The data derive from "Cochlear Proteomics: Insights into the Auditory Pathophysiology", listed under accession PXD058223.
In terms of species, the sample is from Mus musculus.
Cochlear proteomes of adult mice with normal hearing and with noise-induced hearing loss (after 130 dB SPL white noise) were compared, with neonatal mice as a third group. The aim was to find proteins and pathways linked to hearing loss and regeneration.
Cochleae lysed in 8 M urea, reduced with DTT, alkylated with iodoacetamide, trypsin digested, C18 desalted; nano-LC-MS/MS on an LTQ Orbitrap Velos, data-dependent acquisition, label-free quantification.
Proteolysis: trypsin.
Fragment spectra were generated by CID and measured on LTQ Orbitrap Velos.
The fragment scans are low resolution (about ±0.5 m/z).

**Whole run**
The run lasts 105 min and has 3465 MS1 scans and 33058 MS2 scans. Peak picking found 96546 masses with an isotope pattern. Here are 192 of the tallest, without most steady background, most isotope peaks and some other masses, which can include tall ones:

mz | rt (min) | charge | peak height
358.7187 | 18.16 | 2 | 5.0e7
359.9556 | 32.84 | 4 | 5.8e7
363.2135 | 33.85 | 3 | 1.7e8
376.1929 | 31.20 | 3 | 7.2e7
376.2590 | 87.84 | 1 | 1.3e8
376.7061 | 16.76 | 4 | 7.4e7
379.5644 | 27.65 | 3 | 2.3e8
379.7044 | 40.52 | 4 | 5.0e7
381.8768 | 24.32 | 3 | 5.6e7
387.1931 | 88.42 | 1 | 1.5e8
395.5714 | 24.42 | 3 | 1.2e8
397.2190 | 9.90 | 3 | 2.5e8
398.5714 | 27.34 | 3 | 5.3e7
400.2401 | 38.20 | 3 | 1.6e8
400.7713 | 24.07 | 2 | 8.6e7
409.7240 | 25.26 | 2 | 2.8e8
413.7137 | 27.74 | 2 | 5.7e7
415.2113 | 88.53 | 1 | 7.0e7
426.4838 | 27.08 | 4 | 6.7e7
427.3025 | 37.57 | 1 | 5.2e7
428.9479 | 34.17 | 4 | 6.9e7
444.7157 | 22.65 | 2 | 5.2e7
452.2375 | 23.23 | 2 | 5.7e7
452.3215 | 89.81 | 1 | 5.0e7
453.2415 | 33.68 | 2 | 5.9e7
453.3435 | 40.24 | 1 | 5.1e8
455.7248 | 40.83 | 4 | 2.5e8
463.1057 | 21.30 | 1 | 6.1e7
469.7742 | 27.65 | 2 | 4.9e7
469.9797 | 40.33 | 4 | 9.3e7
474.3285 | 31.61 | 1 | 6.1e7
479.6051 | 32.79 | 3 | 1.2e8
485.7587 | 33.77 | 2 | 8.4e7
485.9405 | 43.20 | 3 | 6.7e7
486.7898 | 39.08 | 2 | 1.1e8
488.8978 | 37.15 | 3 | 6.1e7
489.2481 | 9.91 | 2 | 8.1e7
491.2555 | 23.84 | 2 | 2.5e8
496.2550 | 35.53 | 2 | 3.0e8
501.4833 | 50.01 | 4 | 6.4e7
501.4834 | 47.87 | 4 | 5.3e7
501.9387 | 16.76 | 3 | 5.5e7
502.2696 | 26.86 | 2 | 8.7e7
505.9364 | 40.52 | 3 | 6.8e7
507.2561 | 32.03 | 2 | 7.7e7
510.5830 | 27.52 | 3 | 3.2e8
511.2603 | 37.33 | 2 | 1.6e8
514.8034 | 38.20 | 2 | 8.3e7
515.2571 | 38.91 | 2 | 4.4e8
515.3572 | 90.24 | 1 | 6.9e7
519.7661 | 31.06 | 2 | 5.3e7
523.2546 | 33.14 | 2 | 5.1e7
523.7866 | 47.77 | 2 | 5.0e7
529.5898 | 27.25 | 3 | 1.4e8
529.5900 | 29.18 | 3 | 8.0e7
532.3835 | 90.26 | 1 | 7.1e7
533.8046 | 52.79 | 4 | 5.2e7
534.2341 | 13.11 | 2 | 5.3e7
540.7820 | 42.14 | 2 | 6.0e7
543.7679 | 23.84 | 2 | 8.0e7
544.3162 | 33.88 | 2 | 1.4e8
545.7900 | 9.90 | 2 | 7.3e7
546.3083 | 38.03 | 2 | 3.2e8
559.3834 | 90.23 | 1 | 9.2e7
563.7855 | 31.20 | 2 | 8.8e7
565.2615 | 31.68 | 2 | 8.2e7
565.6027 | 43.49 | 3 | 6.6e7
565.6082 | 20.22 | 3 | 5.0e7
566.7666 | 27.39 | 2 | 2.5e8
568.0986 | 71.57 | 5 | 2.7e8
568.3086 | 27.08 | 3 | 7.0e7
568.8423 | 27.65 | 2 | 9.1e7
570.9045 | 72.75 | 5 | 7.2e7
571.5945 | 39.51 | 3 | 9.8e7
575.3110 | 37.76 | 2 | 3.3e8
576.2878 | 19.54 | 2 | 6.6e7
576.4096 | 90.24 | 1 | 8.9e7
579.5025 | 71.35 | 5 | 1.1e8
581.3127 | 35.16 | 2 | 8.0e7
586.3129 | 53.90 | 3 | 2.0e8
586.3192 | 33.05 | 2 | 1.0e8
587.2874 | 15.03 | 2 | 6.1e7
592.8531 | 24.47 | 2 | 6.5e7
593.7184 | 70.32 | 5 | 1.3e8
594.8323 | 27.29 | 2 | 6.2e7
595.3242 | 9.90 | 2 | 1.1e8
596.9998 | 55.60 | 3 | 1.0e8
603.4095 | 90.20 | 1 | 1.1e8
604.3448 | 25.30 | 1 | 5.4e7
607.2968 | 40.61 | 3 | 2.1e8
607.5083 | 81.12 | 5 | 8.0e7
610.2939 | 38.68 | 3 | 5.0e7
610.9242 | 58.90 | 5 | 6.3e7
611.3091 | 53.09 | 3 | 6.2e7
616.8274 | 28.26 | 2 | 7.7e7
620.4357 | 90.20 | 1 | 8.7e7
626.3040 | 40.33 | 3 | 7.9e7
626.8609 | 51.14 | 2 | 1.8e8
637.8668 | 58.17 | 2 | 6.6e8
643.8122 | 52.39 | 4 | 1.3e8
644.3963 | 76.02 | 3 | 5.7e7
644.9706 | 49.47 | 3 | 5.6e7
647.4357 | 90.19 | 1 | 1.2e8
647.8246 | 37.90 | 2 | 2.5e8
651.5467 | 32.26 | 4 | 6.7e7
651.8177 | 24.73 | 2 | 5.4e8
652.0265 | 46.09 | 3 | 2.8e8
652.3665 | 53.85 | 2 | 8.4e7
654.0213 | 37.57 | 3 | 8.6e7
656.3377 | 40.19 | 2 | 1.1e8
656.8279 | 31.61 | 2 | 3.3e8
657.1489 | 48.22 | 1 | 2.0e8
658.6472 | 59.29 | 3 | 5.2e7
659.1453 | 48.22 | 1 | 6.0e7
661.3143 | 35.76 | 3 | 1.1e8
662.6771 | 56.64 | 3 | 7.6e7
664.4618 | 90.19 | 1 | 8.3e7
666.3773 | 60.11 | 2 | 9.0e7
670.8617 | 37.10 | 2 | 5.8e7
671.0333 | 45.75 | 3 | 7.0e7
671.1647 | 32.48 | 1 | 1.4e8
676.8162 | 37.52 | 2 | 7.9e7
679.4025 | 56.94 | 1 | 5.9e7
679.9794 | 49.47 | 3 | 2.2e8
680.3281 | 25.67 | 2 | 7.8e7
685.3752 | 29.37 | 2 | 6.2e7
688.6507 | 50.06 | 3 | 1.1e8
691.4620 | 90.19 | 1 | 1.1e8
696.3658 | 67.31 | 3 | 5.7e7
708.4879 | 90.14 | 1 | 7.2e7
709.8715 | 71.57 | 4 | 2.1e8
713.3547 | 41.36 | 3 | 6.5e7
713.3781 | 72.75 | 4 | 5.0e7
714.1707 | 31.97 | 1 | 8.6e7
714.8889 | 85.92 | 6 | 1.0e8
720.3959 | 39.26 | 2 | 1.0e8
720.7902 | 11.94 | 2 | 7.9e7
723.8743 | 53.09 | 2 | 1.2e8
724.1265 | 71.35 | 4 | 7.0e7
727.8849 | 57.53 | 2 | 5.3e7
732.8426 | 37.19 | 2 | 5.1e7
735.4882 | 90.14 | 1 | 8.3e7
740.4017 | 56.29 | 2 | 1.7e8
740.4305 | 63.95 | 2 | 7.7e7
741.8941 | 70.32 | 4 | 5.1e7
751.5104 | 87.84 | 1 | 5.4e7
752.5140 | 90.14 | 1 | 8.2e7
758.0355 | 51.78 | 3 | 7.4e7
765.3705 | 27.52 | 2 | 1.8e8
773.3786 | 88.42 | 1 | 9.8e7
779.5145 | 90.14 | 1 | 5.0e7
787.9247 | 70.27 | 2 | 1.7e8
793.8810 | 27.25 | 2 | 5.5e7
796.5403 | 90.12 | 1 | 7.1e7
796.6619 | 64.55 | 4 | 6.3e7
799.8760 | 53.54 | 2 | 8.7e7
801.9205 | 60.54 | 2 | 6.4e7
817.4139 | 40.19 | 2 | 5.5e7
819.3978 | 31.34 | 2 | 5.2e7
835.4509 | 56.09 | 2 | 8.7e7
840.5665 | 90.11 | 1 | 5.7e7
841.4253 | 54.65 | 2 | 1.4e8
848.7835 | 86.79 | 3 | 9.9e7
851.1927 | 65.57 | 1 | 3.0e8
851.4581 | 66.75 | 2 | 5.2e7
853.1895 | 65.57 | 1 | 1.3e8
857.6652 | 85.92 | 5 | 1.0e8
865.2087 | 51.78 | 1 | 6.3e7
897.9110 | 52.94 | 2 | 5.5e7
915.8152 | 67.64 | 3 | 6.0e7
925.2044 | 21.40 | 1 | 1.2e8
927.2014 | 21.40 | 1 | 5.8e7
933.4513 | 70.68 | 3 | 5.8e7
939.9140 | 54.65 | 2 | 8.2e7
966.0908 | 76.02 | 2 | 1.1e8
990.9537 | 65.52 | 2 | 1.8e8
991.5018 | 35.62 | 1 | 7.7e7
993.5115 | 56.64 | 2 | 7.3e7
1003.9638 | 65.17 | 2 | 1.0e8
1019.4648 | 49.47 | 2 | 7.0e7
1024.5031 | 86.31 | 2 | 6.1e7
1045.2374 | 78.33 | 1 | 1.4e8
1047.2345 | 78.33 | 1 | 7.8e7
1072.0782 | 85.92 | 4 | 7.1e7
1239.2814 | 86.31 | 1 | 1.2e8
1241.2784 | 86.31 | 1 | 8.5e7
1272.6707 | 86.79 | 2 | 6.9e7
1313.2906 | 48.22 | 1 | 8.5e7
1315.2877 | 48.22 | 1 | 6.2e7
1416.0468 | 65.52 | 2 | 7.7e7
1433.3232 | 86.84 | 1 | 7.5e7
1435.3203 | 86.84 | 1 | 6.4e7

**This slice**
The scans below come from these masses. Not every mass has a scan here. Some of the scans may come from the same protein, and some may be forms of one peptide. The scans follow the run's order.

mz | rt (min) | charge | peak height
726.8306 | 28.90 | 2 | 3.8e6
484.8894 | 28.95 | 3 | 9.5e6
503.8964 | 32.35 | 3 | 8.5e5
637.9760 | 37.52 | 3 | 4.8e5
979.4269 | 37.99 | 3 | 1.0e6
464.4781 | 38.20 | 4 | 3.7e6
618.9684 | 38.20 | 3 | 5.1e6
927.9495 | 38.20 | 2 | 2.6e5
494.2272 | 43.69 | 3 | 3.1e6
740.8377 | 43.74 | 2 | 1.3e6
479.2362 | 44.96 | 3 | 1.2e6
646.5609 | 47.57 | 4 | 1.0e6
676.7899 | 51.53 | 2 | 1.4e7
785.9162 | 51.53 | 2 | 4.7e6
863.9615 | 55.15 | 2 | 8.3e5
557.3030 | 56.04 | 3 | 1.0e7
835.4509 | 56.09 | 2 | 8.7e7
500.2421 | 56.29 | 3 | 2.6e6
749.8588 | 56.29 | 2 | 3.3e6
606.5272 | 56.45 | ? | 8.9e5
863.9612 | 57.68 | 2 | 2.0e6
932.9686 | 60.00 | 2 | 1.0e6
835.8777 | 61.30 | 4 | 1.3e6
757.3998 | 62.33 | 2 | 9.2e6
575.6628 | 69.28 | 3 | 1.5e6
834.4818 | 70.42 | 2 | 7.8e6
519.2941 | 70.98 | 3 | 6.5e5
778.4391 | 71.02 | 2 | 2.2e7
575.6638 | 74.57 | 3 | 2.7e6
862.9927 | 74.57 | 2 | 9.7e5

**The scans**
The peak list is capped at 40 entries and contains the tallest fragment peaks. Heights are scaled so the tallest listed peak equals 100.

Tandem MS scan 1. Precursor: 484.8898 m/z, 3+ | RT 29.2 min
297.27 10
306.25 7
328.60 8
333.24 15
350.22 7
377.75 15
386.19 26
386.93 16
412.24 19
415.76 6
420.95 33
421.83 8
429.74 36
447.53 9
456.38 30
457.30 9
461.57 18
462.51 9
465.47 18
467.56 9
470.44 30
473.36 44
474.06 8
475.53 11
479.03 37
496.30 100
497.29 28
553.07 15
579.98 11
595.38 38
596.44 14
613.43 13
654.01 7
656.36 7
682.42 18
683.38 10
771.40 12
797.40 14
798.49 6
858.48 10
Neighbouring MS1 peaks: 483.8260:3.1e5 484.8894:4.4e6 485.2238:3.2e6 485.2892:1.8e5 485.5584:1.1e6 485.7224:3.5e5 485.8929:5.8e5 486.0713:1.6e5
Fragment assignments: y2 +WK = 333.24; y3 +Y = 496.30; y4 +V = 595.38; y5 +S = 682.42; y6 +D = 797.40; b6 = 656.36; b6^2+ = 328.60; b7 +D = 771.40; b8 +S = 858.48; b8^2+ = 429.74; b11^2+ +VYW = 654.01; y10-H2O^2+ = 579.98; b8-H2O^2+ = 420.95; b9-H2O^2+ = 470.44; a3 or b7^2+ = 386.19; y3 M+1 = 497.29; y4 M+1 = 596.44; y5 M+1 = 683.38; y6 M+1 = 798.49
Call: FEHGGQDSVYWK
How sure: very strong

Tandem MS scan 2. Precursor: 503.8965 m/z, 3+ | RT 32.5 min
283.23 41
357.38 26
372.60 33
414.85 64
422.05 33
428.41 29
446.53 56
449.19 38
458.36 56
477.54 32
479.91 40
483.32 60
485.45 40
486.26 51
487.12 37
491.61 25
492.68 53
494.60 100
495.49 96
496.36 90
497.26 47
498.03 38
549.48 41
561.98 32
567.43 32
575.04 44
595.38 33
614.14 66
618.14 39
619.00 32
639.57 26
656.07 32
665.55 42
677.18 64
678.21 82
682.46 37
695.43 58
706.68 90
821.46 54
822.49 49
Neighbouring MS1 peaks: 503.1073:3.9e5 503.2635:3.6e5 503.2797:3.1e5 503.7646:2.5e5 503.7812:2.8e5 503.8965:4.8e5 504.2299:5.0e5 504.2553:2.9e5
Fragment assignments: y4 = 595.38; y8^2+ = 491.61; b6^2+ = 357.38; b7^2+ +D = 414.85; b8^2+ +S = 458.36; y5 or b11^2+ = 682.46
Call: FEH(+57.02)GGQDSVYWK
How sure: very weak
Alternative assignments: (+57.02)-FEHGGQDSVYWK - very weak; FEHGGQD(+57.02)SVYWK - very weak
Positional isomers that this scan does not fully resolve.

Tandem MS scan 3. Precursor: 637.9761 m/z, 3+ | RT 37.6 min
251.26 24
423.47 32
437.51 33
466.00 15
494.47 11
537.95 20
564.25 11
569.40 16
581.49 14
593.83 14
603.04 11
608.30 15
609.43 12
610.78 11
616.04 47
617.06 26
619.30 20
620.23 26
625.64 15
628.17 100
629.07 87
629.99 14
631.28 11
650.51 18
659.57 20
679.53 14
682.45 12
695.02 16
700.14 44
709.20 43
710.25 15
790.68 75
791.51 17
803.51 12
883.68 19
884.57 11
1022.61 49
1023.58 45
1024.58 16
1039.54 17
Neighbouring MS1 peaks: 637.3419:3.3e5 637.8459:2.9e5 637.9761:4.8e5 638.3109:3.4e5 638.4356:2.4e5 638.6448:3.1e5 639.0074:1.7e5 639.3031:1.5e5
Fragment assignments: no ion series assigned
Call: no reliable match

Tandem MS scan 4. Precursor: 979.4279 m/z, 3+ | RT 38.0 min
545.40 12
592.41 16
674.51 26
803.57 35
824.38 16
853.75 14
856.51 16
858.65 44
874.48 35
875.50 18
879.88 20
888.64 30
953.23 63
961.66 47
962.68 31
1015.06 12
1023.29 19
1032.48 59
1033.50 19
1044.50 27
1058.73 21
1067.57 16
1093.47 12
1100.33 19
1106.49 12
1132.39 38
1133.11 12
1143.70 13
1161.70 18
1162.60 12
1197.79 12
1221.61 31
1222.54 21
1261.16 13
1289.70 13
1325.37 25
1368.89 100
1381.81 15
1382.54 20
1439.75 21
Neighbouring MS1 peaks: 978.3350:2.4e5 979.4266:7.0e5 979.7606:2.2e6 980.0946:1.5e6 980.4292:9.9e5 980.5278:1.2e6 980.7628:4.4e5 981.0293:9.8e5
Fragment assignments: y4 = 545.40; y5 +E = 674.51; y6 +E = 803.57; y7 +A = 874.48; y8 +S = 961.66; y10 +EA = 1161.70; y12 +GA = 1289.70; y16^2+ = 858.65; y20^2+ = 1100.33; b10 = 1093.47; b11 +Q = 1221.61; b15^2+ = 824.38; b17^2+ +GA = 888.64; b18^2+ +E = 953.23; b21^2+ +ASA = 1067.57; b22^2+ +E = 1132.39; b24^2+ +EE = 1261.16; b25^2+ +Q = 1325.37; b26^2+ +L = 1381.81; y7-H2O = 856.51; b20-H2O^2+ = 1023.29; b21-H2O^2+ = 1058.73; y21^2+ or y10-H2O = 1143.70; y7 M+1 = 875.50; y8 M+1 = 962.68; y10 M+1 = 1162.60; b11 M+1 = 1222.54
Call: SHPEEASPEEQPEEAGAEASAEEEQLR
How sure: very strong

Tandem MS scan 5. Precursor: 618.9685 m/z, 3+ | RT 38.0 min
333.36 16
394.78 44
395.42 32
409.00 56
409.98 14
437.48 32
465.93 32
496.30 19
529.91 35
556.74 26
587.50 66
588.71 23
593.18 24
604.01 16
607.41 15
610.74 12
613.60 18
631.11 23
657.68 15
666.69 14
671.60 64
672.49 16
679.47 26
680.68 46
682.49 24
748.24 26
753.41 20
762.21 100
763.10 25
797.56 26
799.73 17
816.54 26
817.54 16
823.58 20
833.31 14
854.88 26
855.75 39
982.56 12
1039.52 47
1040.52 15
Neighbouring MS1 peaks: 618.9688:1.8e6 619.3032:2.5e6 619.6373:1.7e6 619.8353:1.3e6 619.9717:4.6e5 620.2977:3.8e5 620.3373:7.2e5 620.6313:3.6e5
Relative to scan 1, the neutral mass is about 402.24 Da heavier. Shared peaks include that scan's y2, y3, y5 and y6. Moved by the same mass, divided by the ion's charge: scan 1's b6^2+ to 529.91 (b9^2+ here), b8^2+ to 631.11 (b11^2+ here).
Fragment assignments: y2 +WK = 333.36; y3 +Y = 496.30; y5 +SV = 682.49; y6 +D = 797.56; y8 +GQ = 982.56; y9 +G = 1039.52; b5 = 679.47; b6 +H = 816.54; b6^2+ = 409.00; b7^2+ +G = 437.48; b8^2+ +G = 465.93; b9^2+ +Q = 529.91; b10^2+ +D = 587.50; b11^2+ +S = 631.11; b12^2+ +V = 680.68; b13^2+ +Y = 762.21; b12-H2O^2+ = 671.60; b14^2+ or y14^2+ = 854.88; b6 M+1 = 817.54; y9 M+1 = 1040.52
Call: FVRFEHGGQDSVYWK
How sure: very strong

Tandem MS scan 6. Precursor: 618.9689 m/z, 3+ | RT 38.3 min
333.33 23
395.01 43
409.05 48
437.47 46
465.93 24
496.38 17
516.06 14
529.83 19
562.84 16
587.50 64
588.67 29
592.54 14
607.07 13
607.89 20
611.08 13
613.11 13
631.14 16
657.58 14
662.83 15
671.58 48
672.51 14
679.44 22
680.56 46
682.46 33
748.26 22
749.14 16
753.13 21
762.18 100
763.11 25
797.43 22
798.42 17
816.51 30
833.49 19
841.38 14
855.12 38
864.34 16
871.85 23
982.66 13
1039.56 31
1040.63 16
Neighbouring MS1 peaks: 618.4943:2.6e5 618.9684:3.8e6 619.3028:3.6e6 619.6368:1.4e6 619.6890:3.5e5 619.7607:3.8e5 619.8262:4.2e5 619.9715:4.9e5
The same precursor as scan 5 and at about the same time. Shared peaks include scan 5's b12^2+, b13^2+, y2, y3, y5, y6, y8 and y9.
Fragment assignments: y2 +WK = 333.33; y3 +Y = 496.38; y5 +SV = 682.46; y6 +D = 797.43; y8 +GQ = 982.66; y9 +G = 1039.56; b5 = 679.44; b6 +H = 816.51; b6^2+ = 409.05; b7^2+ +G = 437.47; b8^2+ +G = 465.93; b9^2+ +Q = 529.83; b10^2+ +D = 587.50; b11^2+ +S = 631.14; b12^2+ +V = 680.56; b13^2+ +Y = 762.18; b14^2+ +W = 855.12; b12-H2O^2+ = 671.58; b13-H2O^2+ = 753.13; p-H2O^3+ = 613.11
Call: FVRFEHGGQDSVYWK
How sure: very strong

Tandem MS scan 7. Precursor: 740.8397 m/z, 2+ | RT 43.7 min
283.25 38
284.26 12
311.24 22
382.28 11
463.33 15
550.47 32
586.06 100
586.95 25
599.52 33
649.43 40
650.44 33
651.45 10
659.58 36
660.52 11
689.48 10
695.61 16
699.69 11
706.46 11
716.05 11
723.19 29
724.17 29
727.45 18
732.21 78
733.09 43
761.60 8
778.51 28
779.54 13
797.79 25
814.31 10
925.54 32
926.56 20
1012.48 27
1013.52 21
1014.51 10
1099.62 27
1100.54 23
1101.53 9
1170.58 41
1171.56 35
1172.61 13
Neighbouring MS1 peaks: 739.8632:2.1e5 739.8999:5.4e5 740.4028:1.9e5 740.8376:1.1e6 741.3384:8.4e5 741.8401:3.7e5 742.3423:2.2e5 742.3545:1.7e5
Fragment assignments: y3 +C(+57.02)RK = 463.33; y4 +W = 649.43; y5 +E = 778.51; y6 +F = 925.54; y7 +S = 1012.48; y8 +S = 1099.62; y8^2+ = 550.47; y9 +A = 1170.58; y9^2+ = 586.06; y10^2+ +F = 659.58; b2 +YF = 311.24; b3 +A = 382.28; a2 = 283.25; p-H2O^2+ = 732.21; y5 M+1 = 779.54; y6 M+1 = 926.56; y7 M+1 = 1013.52; y8 M+1 = 1100.54; y9 M+1 = 1171.56
Call: YFASSFEWC(+57.02)RK
How sure: very strong

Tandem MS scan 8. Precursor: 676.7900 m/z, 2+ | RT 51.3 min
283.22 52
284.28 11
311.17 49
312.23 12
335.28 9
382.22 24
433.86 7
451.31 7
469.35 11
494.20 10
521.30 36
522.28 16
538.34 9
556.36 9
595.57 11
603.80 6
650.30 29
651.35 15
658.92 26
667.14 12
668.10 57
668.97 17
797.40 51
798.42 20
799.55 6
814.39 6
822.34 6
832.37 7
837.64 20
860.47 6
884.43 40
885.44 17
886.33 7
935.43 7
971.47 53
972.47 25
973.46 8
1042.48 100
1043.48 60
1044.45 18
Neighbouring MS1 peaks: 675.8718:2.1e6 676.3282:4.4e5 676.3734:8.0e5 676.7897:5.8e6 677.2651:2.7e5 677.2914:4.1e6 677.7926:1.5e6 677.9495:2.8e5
Against scan 7, the neutral mass is about 128.10 Da lighter. Shared peaks include scan 7's b2 and b3. Shifted by that mass: that scan's y3 to 335.28 (y2 here), y4 to 521.30 (y3 here), y5 to 650.30 (y4 here), y6 to 797.40 (y5 here), y7 to 884.43 (y6 here).
Fragment assignments: y2 +C(+57.02)R = 335.28; y3 +W = 521.30; y4 +E = 650.30; y5 +F = 797.40; y6 +S = 884.43; y7 +S = 971.47; y8 +A = 1042.48; y9^2+ +F = 595.57; b2 +YF = 311.17; b3 +A = 382.22; b4 +S = 469.35; b5 +S = 556.36; b7 +FE = 832.37; y6-H2O^2+ = 433.86; b4-H2O = 451.31; b5-H2O = 538.34; b7-H2O = 814.39; a2 = 283.22; p-H2O^2+ = 668.10; y3 M+1 = 522.28; y4 M+1 = 651.35; y5 M+1 = 798.42; y6 M+1 = 885.44; y7 M+1 = 972.47; y8 M+1 = 1043.48
Call: YFASSFEWC(+57.02)R
How sure: very strong

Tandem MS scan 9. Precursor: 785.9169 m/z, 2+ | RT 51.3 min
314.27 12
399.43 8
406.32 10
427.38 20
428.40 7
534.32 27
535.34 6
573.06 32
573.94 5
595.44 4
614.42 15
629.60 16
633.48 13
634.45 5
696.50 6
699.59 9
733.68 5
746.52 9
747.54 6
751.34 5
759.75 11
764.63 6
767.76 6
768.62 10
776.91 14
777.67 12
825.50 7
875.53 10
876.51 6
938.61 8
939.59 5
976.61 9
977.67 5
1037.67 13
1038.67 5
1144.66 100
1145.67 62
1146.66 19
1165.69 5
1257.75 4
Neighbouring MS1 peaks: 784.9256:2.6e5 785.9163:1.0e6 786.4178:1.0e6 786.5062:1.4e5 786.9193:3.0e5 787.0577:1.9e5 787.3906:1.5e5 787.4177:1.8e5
Fragment assignments: y3 +AC(+57.02)R = 406.32; y4 +Q = 534.32; y5 +V = 633.48; y6 +L = 746.52; y7 +E = 875.53; y8 +T = 976.61; y10 +PA = 1144.66; y10^2+ = 573.06; y11 +L = 1257.75; y11^2+ = 629.60; b3 +LAE = 314.27; b4 +L = 427.38; b6 +PA = 595.44; b7 +T = 696.50; b8 +E = 825.50; b9 +L = 938.61; b10 +V = 1037.67; b11 +Q = 1165.69; a4 = 399.43; p-H2O^2+ = 776.91; b4 M+1 = 428.40; y4 M+1 = 535.34; y5 M+1 = 634.45; y7 M+1 = 876.51; b9 M+1 = 939.59; y8 M+1 = 977.67; b10 M+1 = 1038.67; y10 M+1 = 1145.67
Call: LAELPATELVQAC(+57.02)R
How sure: very strong

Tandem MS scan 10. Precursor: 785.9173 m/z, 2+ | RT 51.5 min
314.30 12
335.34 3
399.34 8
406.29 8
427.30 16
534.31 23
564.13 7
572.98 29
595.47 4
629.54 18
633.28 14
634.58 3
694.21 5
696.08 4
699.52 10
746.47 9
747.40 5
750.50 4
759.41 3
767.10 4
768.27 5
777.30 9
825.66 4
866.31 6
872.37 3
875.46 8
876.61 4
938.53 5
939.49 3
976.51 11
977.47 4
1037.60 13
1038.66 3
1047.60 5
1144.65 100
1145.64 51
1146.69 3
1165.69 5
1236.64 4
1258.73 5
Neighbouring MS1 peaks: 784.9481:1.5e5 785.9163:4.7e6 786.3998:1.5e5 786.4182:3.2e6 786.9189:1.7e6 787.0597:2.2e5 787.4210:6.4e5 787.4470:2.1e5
The same precursor as scan 9 and at about the same time. Recurring here: that scan's y4, y5, y6, y7, y8, y10, y10^2+ and y11^2+.
Fragment assignments: y2 +C(+57.02)R = 335.34; y3 +A = 406.29; y4 +Q = 534.31; y5 +V = 633.28; y6 +L = 746.47; y7 +E = 875.46; y8 +T = 976.51; y9 +A = 1047.60; y10 +P = 1144.65; y10^2+ = 572.98; y11^2+ +L = 629.54; b3 +LAE = 314.30; b4 +L = 427.30; b6 +PA = 595.47; b9 +TEL = 938.53; b10 +V = 1037.60; b11 +Q = 1165.69; b12 +A = 1236.64; a4 = 399.34; y6 M+1 = 747.40; y7 M+1 = 876.61; b9 M+1 = 939.49; y8 M+1 = 977.47; b10 M+1 = 1038.66; y10 M+1 = 1145.64
Call: LAELPATELVQAC(+57.02)R
How sure: very strong

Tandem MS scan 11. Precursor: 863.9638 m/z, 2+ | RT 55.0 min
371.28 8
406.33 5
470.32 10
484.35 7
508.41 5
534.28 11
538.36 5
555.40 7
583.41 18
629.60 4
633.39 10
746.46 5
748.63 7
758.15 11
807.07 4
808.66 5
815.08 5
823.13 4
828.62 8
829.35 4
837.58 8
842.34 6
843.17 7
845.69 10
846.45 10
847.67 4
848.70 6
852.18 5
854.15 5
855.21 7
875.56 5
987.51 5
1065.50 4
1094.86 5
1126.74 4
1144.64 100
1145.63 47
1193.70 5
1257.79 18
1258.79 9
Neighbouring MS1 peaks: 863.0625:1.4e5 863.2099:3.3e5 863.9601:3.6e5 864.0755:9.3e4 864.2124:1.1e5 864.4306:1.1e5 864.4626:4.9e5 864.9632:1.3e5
Compared with scan 10, the neutral mass is about 156.09 Da heavier. Shared peaks include that scan's y3, y4, y5, y6, y7, y10 and y11^2+. Moved by the same mass: that scan's b3 to 470.32 (b4 here), b4 to 583.41 (b5 here), b10 to 1193.70 (b11 here).
Fragment assignments: y3 +AC(+57.02)R = 406.33; y4 +Q = 534.28; y5 +V = 633.39; y6 +L = 746.46; y7 +E = 875.56; y10 +PAT = 1144.64; y11 +L = 1257.79; y11^2+ = 629.60; b4 = 470.32; b5 +L = 583.41; b11 = 1193.70; y10-H2O = 1126.74; a5 = 555.40; y10 M+1 = 1145.63; y11 M+1 = 1258.79
Call: (+57.02)-VLAELPATELVQAC(+57.02)R
How sure: weak
Alternative assignments: VLAE(+57.02)LPATELVQAC(+57.02)R - very weak
Positional isomers that this scan does not fully resolve.

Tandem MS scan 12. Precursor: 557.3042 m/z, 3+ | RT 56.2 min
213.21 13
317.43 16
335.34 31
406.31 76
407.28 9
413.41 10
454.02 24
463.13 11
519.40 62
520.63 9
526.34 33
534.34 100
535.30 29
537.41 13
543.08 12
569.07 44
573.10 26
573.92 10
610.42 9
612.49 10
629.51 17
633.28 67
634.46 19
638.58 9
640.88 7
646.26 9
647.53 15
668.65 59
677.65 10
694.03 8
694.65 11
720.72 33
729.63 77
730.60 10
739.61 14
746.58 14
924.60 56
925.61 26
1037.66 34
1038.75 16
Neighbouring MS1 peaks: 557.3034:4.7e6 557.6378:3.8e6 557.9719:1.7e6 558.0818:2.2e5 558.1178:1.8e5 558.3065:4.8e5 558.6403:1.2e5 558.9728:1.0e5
Compared with scan 10, the neutral mass is about 99.07 Da heavier. The peaks in common include scan 10's y2, y3, y4, y6, y10^2+ and y11^2+. Shifted by that mass: that scan's b3 to 413.41 (b4 here), b4 to 526.34 (b5 here), b9 to 1037.66 (b10 here).
Fragment assignments: y2 +C(+57.02)R = 335.34; y3 +A = 406.31; y4 +Q = 534.34; y5^2+ +V = 317.43; y6 +L = 746.58; y10^2+ = 573.10; y11^2+ +L = 629.51; y12^2+ +E = 694.03; y13^2+ +A = 729.63; b2 +VL = 213.21; b4 +AE = 413.41; b5 +L = 526.34; b9 = 924.60; b9^2+ = 463.13; b10 +L = 1037.66; b10^2+ = 519.40; b11^2+ +V = 569.07; b13^2+ +QA = 668.65; b9-H2O^2+ = 454.02; b14-H2O^2+ = 739.61; y5 or b12^2+ = 633.28; y3 M+1 = 407.28; y4 M+1 = 535.30; b9 M+1 = 925.61; b10 M+1 = 1038.75
Call: VLAELPATELVQAC(+57.02)R
How sure: very strong

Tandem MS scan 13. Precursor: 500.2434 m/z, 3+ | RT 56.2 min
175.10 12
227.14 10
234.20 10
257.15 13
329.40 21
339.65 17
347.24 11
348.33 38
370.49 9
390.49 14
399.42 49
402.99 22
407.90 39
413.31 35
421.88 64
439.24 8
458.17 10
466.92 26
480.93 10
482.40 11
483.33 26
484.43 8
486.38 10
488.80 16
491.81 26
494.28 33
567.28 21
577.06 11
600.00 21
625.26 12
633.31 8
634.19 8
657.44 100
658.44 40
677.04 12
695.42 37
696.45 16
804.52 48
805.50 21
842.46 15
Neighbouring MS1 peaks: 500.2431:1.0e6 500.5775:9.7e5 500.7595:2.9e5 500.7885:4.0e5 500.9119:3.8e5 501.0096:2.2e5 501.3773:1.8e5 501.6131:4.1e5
Fragment assignments: y2 +SK = 234.20; y3 +L = 347.24; y5 +YF = 657.44; y5^2+ = 329.40; y6 +F = 804.52; y6^2+ = 402.99; y7^2+ +Q = 466.92; b3 +DHW = 439.24; b4 +Q = 567.28; b5 +Q = 695.42; b5^2+ = 348.33; b6 +F = 842.46; b6^2+ = 421.88; b8^2+ +YF = 577.06; b9^2+ +L = 633.31; b10^2+ +S = 677.04; y5 M+1 = 658.44; b5 M+1 = 696.45; y6 M+1 = 805.50
Call: DHWQQFYFLSK
How sure: very strong

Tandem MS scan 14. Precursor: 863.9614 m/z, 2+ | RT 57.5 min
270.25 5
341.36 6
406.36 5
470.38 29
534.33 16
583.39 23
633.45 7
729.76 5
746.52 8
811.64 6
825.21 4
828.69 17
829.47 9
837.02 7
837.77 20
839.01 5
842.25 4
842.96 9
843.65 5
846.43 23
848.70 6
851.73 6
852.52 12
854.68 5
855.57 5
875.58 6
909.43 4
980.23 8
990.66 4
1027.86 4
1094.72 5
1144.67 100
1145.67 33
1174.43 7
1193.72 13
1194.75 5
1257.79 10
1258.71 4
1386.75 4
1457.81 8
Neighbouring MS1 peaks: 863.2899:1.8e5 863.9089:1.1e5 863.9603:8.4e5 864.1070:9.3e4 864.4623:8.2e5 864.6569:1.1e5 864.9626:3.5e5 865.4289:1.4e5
Relative to scan 12, this peptide measures about 57.02 Da heavier. The peaks in common include that scan's y3, y4, y6 and y13^2+. Moved by the same mass: that scan's b2 to 270.25, b4 to 470.38, b5 to 583.39, b10 to 1094.72.
Fragment assignments: y3 +AC(+57.02)R = 406.36; y4 +Q = 534.33; y5 +V = 633.45; y6 +L = 746.52; y7 +E = 875.58; y10 +PAT = 1144.67; y11 +L = 1257.79; y12 +E = 1386.75; y13 +A = 1457.81; y13^2+ = 729.76; b2 +(+57.02)-VL = 270.25; b3 +A = 341.36; b4 +E = 470.38; b5 +L = 583.39; b8 +PAT = 852.52; b10 +EL = 1094.72; b11 +V = 1193.72; y10 M+1 = 1145.67; b11 M+1 = 1194.75; y11 M+1 = 1258.71
Call: (+57.02)-VLAELPATELVQAC(+57.02)R
How sure: moderate

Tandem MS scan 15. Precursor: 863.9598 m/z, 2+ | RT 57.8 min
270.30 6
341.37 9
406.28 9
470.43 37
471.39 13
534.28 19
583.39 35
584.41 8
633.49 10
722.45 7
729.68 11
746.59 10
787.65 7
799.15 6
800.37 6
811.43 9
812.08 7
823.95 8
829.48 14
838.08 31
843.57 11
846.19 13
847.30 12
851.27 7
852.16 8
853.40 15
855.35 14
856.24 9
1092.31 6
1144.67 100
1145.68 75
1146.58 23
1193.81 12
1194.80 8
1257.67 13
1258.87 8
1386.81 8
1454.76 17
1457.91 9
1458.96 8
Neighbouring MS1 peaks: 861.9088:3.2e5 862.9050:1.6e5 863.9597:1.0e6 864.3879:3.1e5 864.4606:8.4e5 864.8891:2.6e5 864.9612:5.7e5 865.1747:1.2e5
Compared with scan 12, this peptide measures about 57.01 Da heavier. The peaks in common include that scan's y3, y4, y6 and y13^2+. Shifted by that mass: scan 12's b2 to 270.30, b4 to 470.43, b5 to 583.39.
Fragment assignments: y3 +AC(+57.02)R = 406.28; y4 +Q = 534.28; y5 +V = 633.49; y6 +L = 746.59; y10 = 1144.67; y11 +L = 1257.67; y12 +E = 1386.81; y13 +A = 1457.91; y13^2+ = 729.68; b2 +(+57.02)-VL = 270.30; b3 +A = 341.37; b4 +E = 470.43; b5 +L = 583.39; b11 = 1193.81; p-H2O^2+ = 855.35; b4 M+1 = 471.39; b5 M+1 = 584.41; y10 M+1 = 1145.68; b11 M+1 = 1194.80; y11 M+1 = 1258.87; y13 M+1 = 1458.96
Call: (+57.02)-VLAELPATELVQAC(+57.02)R
How sure: moderate

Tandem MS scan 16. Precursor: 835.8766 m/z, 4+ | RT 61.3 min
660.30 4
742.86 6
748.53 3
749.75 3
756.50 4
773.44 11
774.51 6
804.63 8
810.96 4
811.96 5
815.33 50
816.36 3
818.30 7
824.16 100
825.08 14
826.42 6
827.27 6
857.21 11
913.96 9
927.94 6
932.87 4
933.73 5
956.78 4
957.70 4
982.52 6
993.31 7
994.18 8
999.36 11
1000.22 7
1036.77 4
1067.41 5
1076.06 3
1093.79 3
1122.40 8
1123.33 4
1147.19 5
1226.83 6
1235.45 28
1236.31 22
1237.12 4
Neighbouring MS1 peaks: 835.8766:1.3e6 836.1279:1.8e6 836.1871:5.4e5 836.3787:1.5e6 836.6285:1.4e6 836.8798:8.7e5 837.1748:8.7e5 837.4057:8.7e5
Fragment assignments: y6 = 804.63; y20^2+ = 1235.45; y20^3+ = 824.16; y21^3+ +V = 857.21; y25^3+ = 999.36; b5 = 660.30; b6 +L = 773.44; b6 M+1 = 774.51
Call: (+57.02)-C(+57.02)QQEGLVPEGSADEERDHWQQFYFLSK
How sure: very weak
Alternative assignments: C(+57.02)QQE(+57.02)GLVPEGSADEERDHWQQFYFLSK - very weak
Positional isomers that this scan does not fully resolve.

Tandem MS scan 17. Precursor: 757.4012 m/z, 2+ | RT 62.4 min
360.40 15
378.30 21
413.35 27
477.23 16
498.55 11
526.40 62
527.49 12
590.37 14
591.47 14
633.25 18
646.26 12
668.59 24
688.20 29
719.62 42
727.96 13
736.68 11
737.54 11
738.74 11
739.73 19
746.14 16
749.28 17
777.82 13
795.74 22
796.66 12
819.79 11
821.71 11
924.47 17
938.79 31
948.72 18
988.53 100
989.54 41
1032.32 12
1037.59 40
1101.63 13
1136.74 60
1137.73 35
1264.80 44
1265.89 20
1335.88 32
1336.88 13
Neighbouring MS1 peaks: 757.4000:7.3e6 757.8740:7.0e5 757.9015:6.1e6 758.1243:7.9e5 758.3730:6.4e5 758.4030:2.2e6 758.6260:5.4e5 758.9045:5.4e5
Compared with scan 12, the neutral mass is about 156.10 Da lighter. The peaks in common include that scan's b4, b5, b9 and b10. Shifted by that mass: scan 12's y4 to 378.30 (y3 here), y6 to 590.37 (y5 here).
Fragment assignments: y3 +QAC(+57.02) = 378.30; y4 +V = 477.23; y5 +L = 590.37; y6 +E = 719.62; y9 +PAT = 988.53; y10 +L = 1101.63; b4 = 413.35; b5 +L = 526.40; b8 +PAT = 795.74; b9 +E = 924.47; b10 +L = 1037.59; b11 +V = 1136.74; b12 +Q = 1264.80; b13 +A = 1335.88; a5 = 498.55; p-NH3^2+ = 749.28; b5 M+1 = 527.49; b8 M+1 = 796.66; y9 M+1 = 989.54; b11 M+1 = 1137.73; b12 M+1 = 1265.89; b13 M+1 = 1336.88
Call: VLAELPATELVQAC(+57.02)
How sure: very strong

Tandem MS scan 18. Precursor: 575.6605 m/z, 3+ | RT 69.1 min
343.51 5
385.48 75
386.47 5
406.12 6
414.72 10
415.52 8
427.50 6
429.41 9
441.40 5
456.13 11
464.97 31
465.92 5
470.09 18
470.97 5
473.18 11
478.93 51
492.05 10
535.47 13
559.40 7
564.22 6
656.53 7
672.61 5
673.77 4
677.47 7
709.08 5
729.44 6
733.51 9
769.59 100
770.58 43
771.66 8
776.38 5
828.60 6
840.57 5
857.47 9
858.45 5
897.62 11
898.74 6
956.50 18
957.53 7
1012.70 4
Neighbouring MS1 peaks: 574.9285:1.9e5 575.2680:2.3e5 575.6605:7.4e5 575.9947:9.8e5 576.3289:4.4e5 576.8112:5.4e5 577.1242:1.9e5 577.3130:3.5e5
Fragment assignments: y4 = 559.40; y5 +L = 672.61; y6 +P = 769.59; y6^2+ = 385.48; y7 +A = 840.57; y8 +G = 897.62; y9^2+ +D(+57.02) = 535.47; b5 = 656.53; b6 +D(+57.02) = 828.60; b6^2+ = 414.72; b8 +GA = 956.50; b8^2+ = 478.93; b12^2+ = 733.51; b8-H2O^2+ = 470.09; y6 M+1 = 770.58; y8 M+1 = 898.74; b8 M+1 = 957.53
Call: WKELVD(+57.02)GAPLWLLK
How sure: weak
Alternative assignments: (+57.02)-WKELVDGAPLWLLK - very weak; WKE(+57.02)LVDGAPLWLLK - very weak
Positional isomers that this scan does not fully resolve.

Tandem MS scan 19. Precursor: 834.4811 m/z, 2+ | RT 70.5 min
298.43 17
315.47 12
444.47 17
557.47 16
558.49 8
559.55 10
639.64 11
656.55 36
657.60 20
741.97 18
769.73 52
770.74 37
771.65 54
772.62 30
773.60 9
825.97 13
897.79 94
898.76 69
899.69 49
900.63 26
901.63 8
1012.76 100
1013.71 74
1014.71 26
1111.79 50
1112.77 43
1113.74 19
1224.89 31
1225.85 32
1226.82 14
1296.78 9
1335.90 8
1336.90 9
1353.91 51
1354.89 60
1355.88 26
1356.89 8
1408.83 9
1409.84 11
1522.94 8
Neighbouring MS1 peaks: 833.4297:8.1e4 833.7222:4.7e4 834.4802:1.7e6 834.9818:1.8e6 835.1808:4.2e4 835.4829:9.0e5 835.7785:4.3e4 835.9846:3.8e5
Fragment assignments: y4 = 559.55; y6 +PL = 769.73; y8 +GA = 897.79; y9 +D = 1012.76; y10 +V = 1111.79; y11 +L = 1224.89; y12 +E = 1353.91; b2 +WK = 315.47; b3 +E = 444.47; b4 +L = 557.47; b5 +V = 656.55; b6 +D = 771.65; b12 = 1408.83; y12-H2O = 1335.90; y12-NH3 = 1336.90; b2-NH3 = 298.43; b5-NH3 or b11-H2O^2+ = 639.64; b4 M+1 = 558.49; b5 M+1 = 657.60; b6 M+1 = 772.62; y8 M+1 = 898.76; y9 M+1 = 1013.71; y10 M+1 = 1112.77
Call: WKELVDGAPLWLLK
How sure: very strong

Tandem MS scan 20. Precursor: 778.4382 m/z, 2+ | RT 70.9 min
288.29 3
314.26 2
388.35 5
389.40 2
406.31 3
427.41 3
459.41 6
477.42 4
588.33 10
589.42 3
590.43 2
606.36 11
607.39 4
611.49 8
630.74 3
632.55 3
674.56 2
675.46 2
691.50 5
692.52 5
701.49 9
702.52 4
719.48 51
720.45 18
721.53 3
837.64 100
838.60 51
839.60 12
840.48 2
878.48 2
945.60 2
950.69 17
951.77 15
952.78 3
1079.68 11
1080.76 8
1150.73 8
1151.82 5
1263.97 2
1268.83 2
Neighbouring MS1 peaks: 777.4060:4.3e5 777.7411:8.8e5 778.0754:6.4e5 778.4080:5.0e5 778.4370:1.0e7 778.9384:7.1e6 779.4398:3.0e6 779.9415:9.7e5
Fragment assignments: y2 +LR = 288.29; y5 +PLL = 611.49; y7 +PE = 837.64; y8 +L = 950.69; y9 +E = 1079.68; y10 +A = 1150.73; y11 +L = 1263.97; y11^2+ = 632.55; b3 +EYL = 406.31; b4 +A = 477.42; b5 +E = 606.36; b6 +L = 719.48; b8 +PE = 945.60; b11 +PLL = 1268.83; b3-H2O = 388.35; b4-H2O = 459.41; b5-H2O = 588.33; b6-H2O = 701.49; b5-H2O M+1 = 589.42; b5 M+1 = 607.39; b6-H2O M+1 = 702.52; b6 M+1 = 720.45; y7 M+1 = 838.60; y9 M+1 = 1080.76; y10 M+1 = 1151.82
Call: EYLAELPEPLLLR
How sure: very strong

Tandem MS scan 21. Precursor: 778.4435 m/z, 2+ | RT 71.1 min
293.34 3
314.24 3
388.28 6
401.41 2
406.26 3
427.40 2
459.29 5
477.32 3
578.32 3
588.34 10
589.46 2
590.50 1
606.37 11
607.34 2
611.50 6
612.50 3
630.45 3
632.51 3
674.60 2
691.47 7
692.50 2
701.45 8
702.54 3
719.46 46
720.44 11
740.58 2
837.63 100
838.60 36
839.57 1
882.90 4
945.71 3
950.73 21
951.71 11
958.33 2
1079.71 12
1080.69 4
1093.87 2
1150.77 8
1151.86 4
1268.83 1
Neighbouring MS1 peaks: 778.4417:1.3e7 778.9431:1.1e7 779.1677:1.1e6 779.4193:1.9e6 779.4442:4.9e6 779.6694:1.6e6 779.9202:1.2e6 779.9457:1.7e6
Same precursor as scan 20 and at about the same time. Recurring here: scan 20's b8, b11, y5, y7, y8, y9, y10 and y11^2+.
Fragment assignments: y3 +LLR = 401.41; y5 +PL = 611.50; y6 +E = 740.58; y7 +P = 837.63; y8 +L = 950.73; y9 +E = 1079.71; y10 +A = 1150.77; y11^2+ +L = 632.51; b2 +EY = 293.34; b3 +L = 406.26; b4 +A = 477.32; b5 +E = 606.37; b6 +L = 719.46; b8 +PE = 945.71; b11 +PLL = 1268.83; b3-H2O = 388.28; b4-H2O = 459.29; b5-H2O = 588.34; b6-H2O = 701.45; a5 = 578.32; a6 = 691.47; b5-H2O M+1 = 589.46; b5 M+1 = 607.34; y5 M+1 = 612.50; b6-H2O M+1 = 702.54; b6 M+1 = 720.44; y7 M+1 = 838.60; y8 M+1 = 951.71; y9 M+1 = 1080.69; y10 M+1 = 1151.86
Call: EYLAELPEPLLLR
How sure: very strong

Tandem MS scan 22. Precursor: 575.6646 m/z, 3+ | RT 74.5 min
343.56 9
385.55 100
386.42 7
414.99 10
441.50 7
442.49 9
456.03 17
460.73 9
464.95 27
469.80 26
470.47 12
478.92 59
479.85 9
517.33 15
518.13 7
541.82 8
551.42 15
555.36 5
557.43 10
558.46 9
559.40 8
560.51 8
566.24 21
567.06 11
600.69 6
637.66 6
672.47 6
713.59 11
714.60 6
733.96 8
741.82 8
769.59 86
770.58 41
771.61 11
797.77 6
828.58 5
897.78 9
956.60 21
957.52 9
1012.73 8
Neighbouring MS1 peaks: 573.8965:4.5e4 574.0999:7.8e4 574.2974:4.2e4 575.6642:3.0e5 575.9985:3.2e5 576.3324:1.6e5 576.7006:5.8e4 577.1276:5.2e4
Fragment assignments: y5 = 672.47; y6 +P = 769.59; y6^2+ = 385.55; y8 +GA = 897.78; y9 +D = 1012.73; y13^2+ = 741.82; b5 = 713.59; b6 +D = 828.58; b6^2+ = 414.99; b8 +GA = 956.60; b8^2+ = 478.92; b5 M+1 = 714.60; y6 M+1 = 770.58; b8 M+1 = 957.52
Call: (+57.02)-WKELVDGAPLWLLK
How sure: very weak
Alternative assignments: WKE(+57.02)LVDGAPLWLLK - very weak
Positional isomers that this scan does not fully resolve.

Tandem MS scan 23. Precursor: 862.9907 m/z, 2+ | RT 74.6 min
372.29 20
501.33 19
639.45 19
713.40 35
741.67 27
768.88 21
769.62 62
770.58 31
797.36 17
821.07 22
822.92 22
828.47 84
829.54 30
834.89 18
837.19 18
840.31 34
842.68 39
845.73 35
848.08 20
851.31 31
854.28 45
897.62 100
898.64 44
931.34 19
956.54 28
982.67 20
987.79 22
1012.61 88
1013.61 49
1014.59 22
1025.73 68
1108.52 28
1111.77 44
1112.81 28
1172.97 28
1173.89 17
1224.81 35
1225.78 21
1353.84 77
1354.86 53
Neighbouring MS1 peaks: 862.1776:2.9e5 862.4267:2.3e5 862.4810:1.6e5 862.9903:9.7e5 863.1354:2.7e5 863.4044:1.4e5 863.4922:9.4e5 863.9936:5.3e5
Compared with scan 19, this peptide measures about 57.02 Da heavier. The peaks in common include scan 19's y6, y8, y9, y10, y11 and y12. Shifted by that mass: scan 19's b2 to 372.29, b3 to 501.33, b5 to 713.40, b6 to 828.47.
Fragment assignments: y6 = 769.62; y8 +GA = 897.62; y9 +D = 1012.61; y10 +V = 1111.77; y11 +L = 1224.81; y12 +E = 1353.84; y13^2+ +K = 741.67; b2 +(+57.02)-WK = 372.29; b3 +E = 501.33; b5 +LV = 713.40; b6 +D = 828.47; b8 +GA = 956.54; p-H2O^2+ = 854.28; y6 M+1 = 770.58; b6 M+1 = 829.54; y8 M+1 = 898.64; y9 M+1 = 1013.61; y10 M+1 = 1112.81; y11 M+1 = 1225.78; y12 M+1 = 1354.86
Call: (+57.02)-WKELVDGAPLWLLK
How sure: strong

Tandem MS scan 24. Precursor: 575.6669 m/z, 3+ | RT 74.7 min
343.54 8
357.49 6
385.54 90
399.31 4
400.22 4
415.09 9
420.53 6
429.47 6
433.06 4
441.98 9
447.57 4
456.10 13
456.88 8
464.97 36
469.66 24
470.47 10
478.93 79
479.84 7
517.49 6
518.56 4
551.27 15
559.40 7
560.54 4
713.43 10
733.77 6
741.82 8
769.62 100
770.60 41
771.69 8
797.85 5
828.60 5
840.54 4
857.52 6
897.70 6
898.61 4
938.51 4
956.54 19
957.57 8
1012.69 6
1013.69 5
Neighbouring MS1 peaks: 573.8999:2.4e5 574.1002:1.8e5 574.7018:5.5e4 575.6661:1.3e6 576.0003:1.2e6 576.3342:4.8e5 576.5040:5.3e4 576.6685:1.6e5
Same neutral mass as scan 23, at another charge and at about the same time. Shared peaks include that scan's b5, b6, b8, y6, y8, y9 and y13^2+.
Fragment assignments: y4 = 559.40; y6 +PL = 769.62; y6^2+ = 385.54; y7 +A = 840.54; y8 +G = 897.70; y9 +D = 1012.69; y13^2+ = 741.82; b5 = 713.43; b6 +D = 828.60; b6^2+ = 415.09; b8 +GA = 956.54; b8^2+ = 478.93; b8-H2O = 938.51; y6 M+1 = 770.60; b8 M+1 = 957.57; y9 M+1 = 1013.69
Call: (+57.02)-WKELVDGAPLWLLK
How sure: moderate
Alternative assignments: WKE(+57.02)LVDGAPLWLLK - very weak
Positional isomers that this scan does not fully resolve.

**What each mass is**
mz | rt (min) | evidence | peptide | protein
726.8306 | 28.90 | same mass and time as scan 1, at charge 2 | FEHGGQDSVYWK | Fbxo2
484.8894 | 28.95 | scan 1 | FEHGGQDSVYWK | Fbxo2
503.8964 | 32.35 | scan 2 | FEH(+57.02)GGQDSVYWK (only a guess) | Fbxo2, if the peptide is right
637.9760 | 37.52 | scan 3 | not assigned | -
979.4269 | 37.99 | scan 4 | SHPEEASPEEQPEEAGAEASAEEEQLR | Fbxo2
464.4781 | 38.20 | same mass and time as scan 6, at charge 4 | FVRFEHGGQDSVYWK | Fbxo2
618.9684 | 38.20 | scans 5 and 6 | FVRFEHGGQDSVYWK | Fbxo2
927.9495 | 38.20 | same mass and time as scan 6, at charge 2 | FVRFEHGGQDSVYWK | Fbxo2
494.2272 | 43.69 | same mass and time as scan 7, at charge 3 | YFASSFEWC(+57.02)RK | Fbxo2
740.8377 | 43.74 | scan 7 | YFASSFEWC(+57.02)RK | Fbxo2
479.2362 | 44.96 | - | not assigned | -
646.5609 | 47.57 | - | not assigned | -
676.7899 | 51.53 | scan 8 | YFASSFEWC(+57.02)R | Fbxo2
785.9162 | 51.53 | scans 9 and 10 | LAELPATELVQAC(+57.02)R | Fbxo2
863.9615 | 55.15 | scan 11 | (+57.02)-VLAELPATELVQAC(+57.02)R (uncertain) | Fbxo2, if the peptide is right
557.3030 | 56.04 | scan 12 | VLAELPATELVQAC(+57.02)R | Fbxo2
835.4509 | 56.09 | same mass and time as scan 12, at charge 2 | VLAELPATELVQAC(+57.02)R | Fbxo2
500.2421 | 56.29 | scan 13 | DHWQQFYFLSK | Fbxo2
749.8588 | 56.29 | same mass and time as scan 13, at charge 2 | DHWQQFYFLSK | Fbxo2
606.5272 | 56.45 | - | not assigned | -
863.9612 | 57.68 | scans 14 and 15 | (+57.02)-VLAELPATELVQAC(+57.02)R (uncertain) | Fbxo2, if the peptide is right
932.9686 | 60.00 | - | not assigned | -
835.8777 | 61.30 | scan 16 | (+57.02)-C(+57.02)QQEGLVPEGSADEERDHWQQFYFLSK (only a guess) | Fbxo2, if the peptide is right
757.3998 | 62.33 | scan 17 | VLAELPATELVQAC(+57.02) | Fbxo2
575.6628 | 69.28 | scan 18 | WKELVD(+57.02)GAPLWLLK (only a guess) | Fbxo2, if the peptide is right
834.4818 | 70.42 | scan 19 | WKELVDGAPLWLLK | Fbxo2
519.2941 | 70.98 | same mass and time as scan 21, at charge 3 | EYLAELPEPLLLR | Fbxo2
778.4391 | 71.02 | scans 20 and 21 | EYLAELPEPLLLR | Fbxo2
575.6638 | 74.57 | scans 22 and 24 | (+57.02)-WKELVDGAPLWLLK (uncertain) | Fbxo2, if the peptide is right
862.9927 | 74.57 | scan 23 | (+57.02)-WKELVDGAPLWLLK | Fbxo2

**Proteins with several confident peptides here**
- Scans 1, 4, 5, 6, 7, 8, 9, 10, 12, 13, 17, 19, 20, 21 and 23: 11 peptides of F-box only protein 2 (Fbxo2, Q80UW2). These scans cover residues 11-37, 49-76, 82-95, 112-122, 172-182 and 267-281 of its 297 residues. Scans 2, 11, 14, 15, 16, 18, 22 and 24 may belong here too.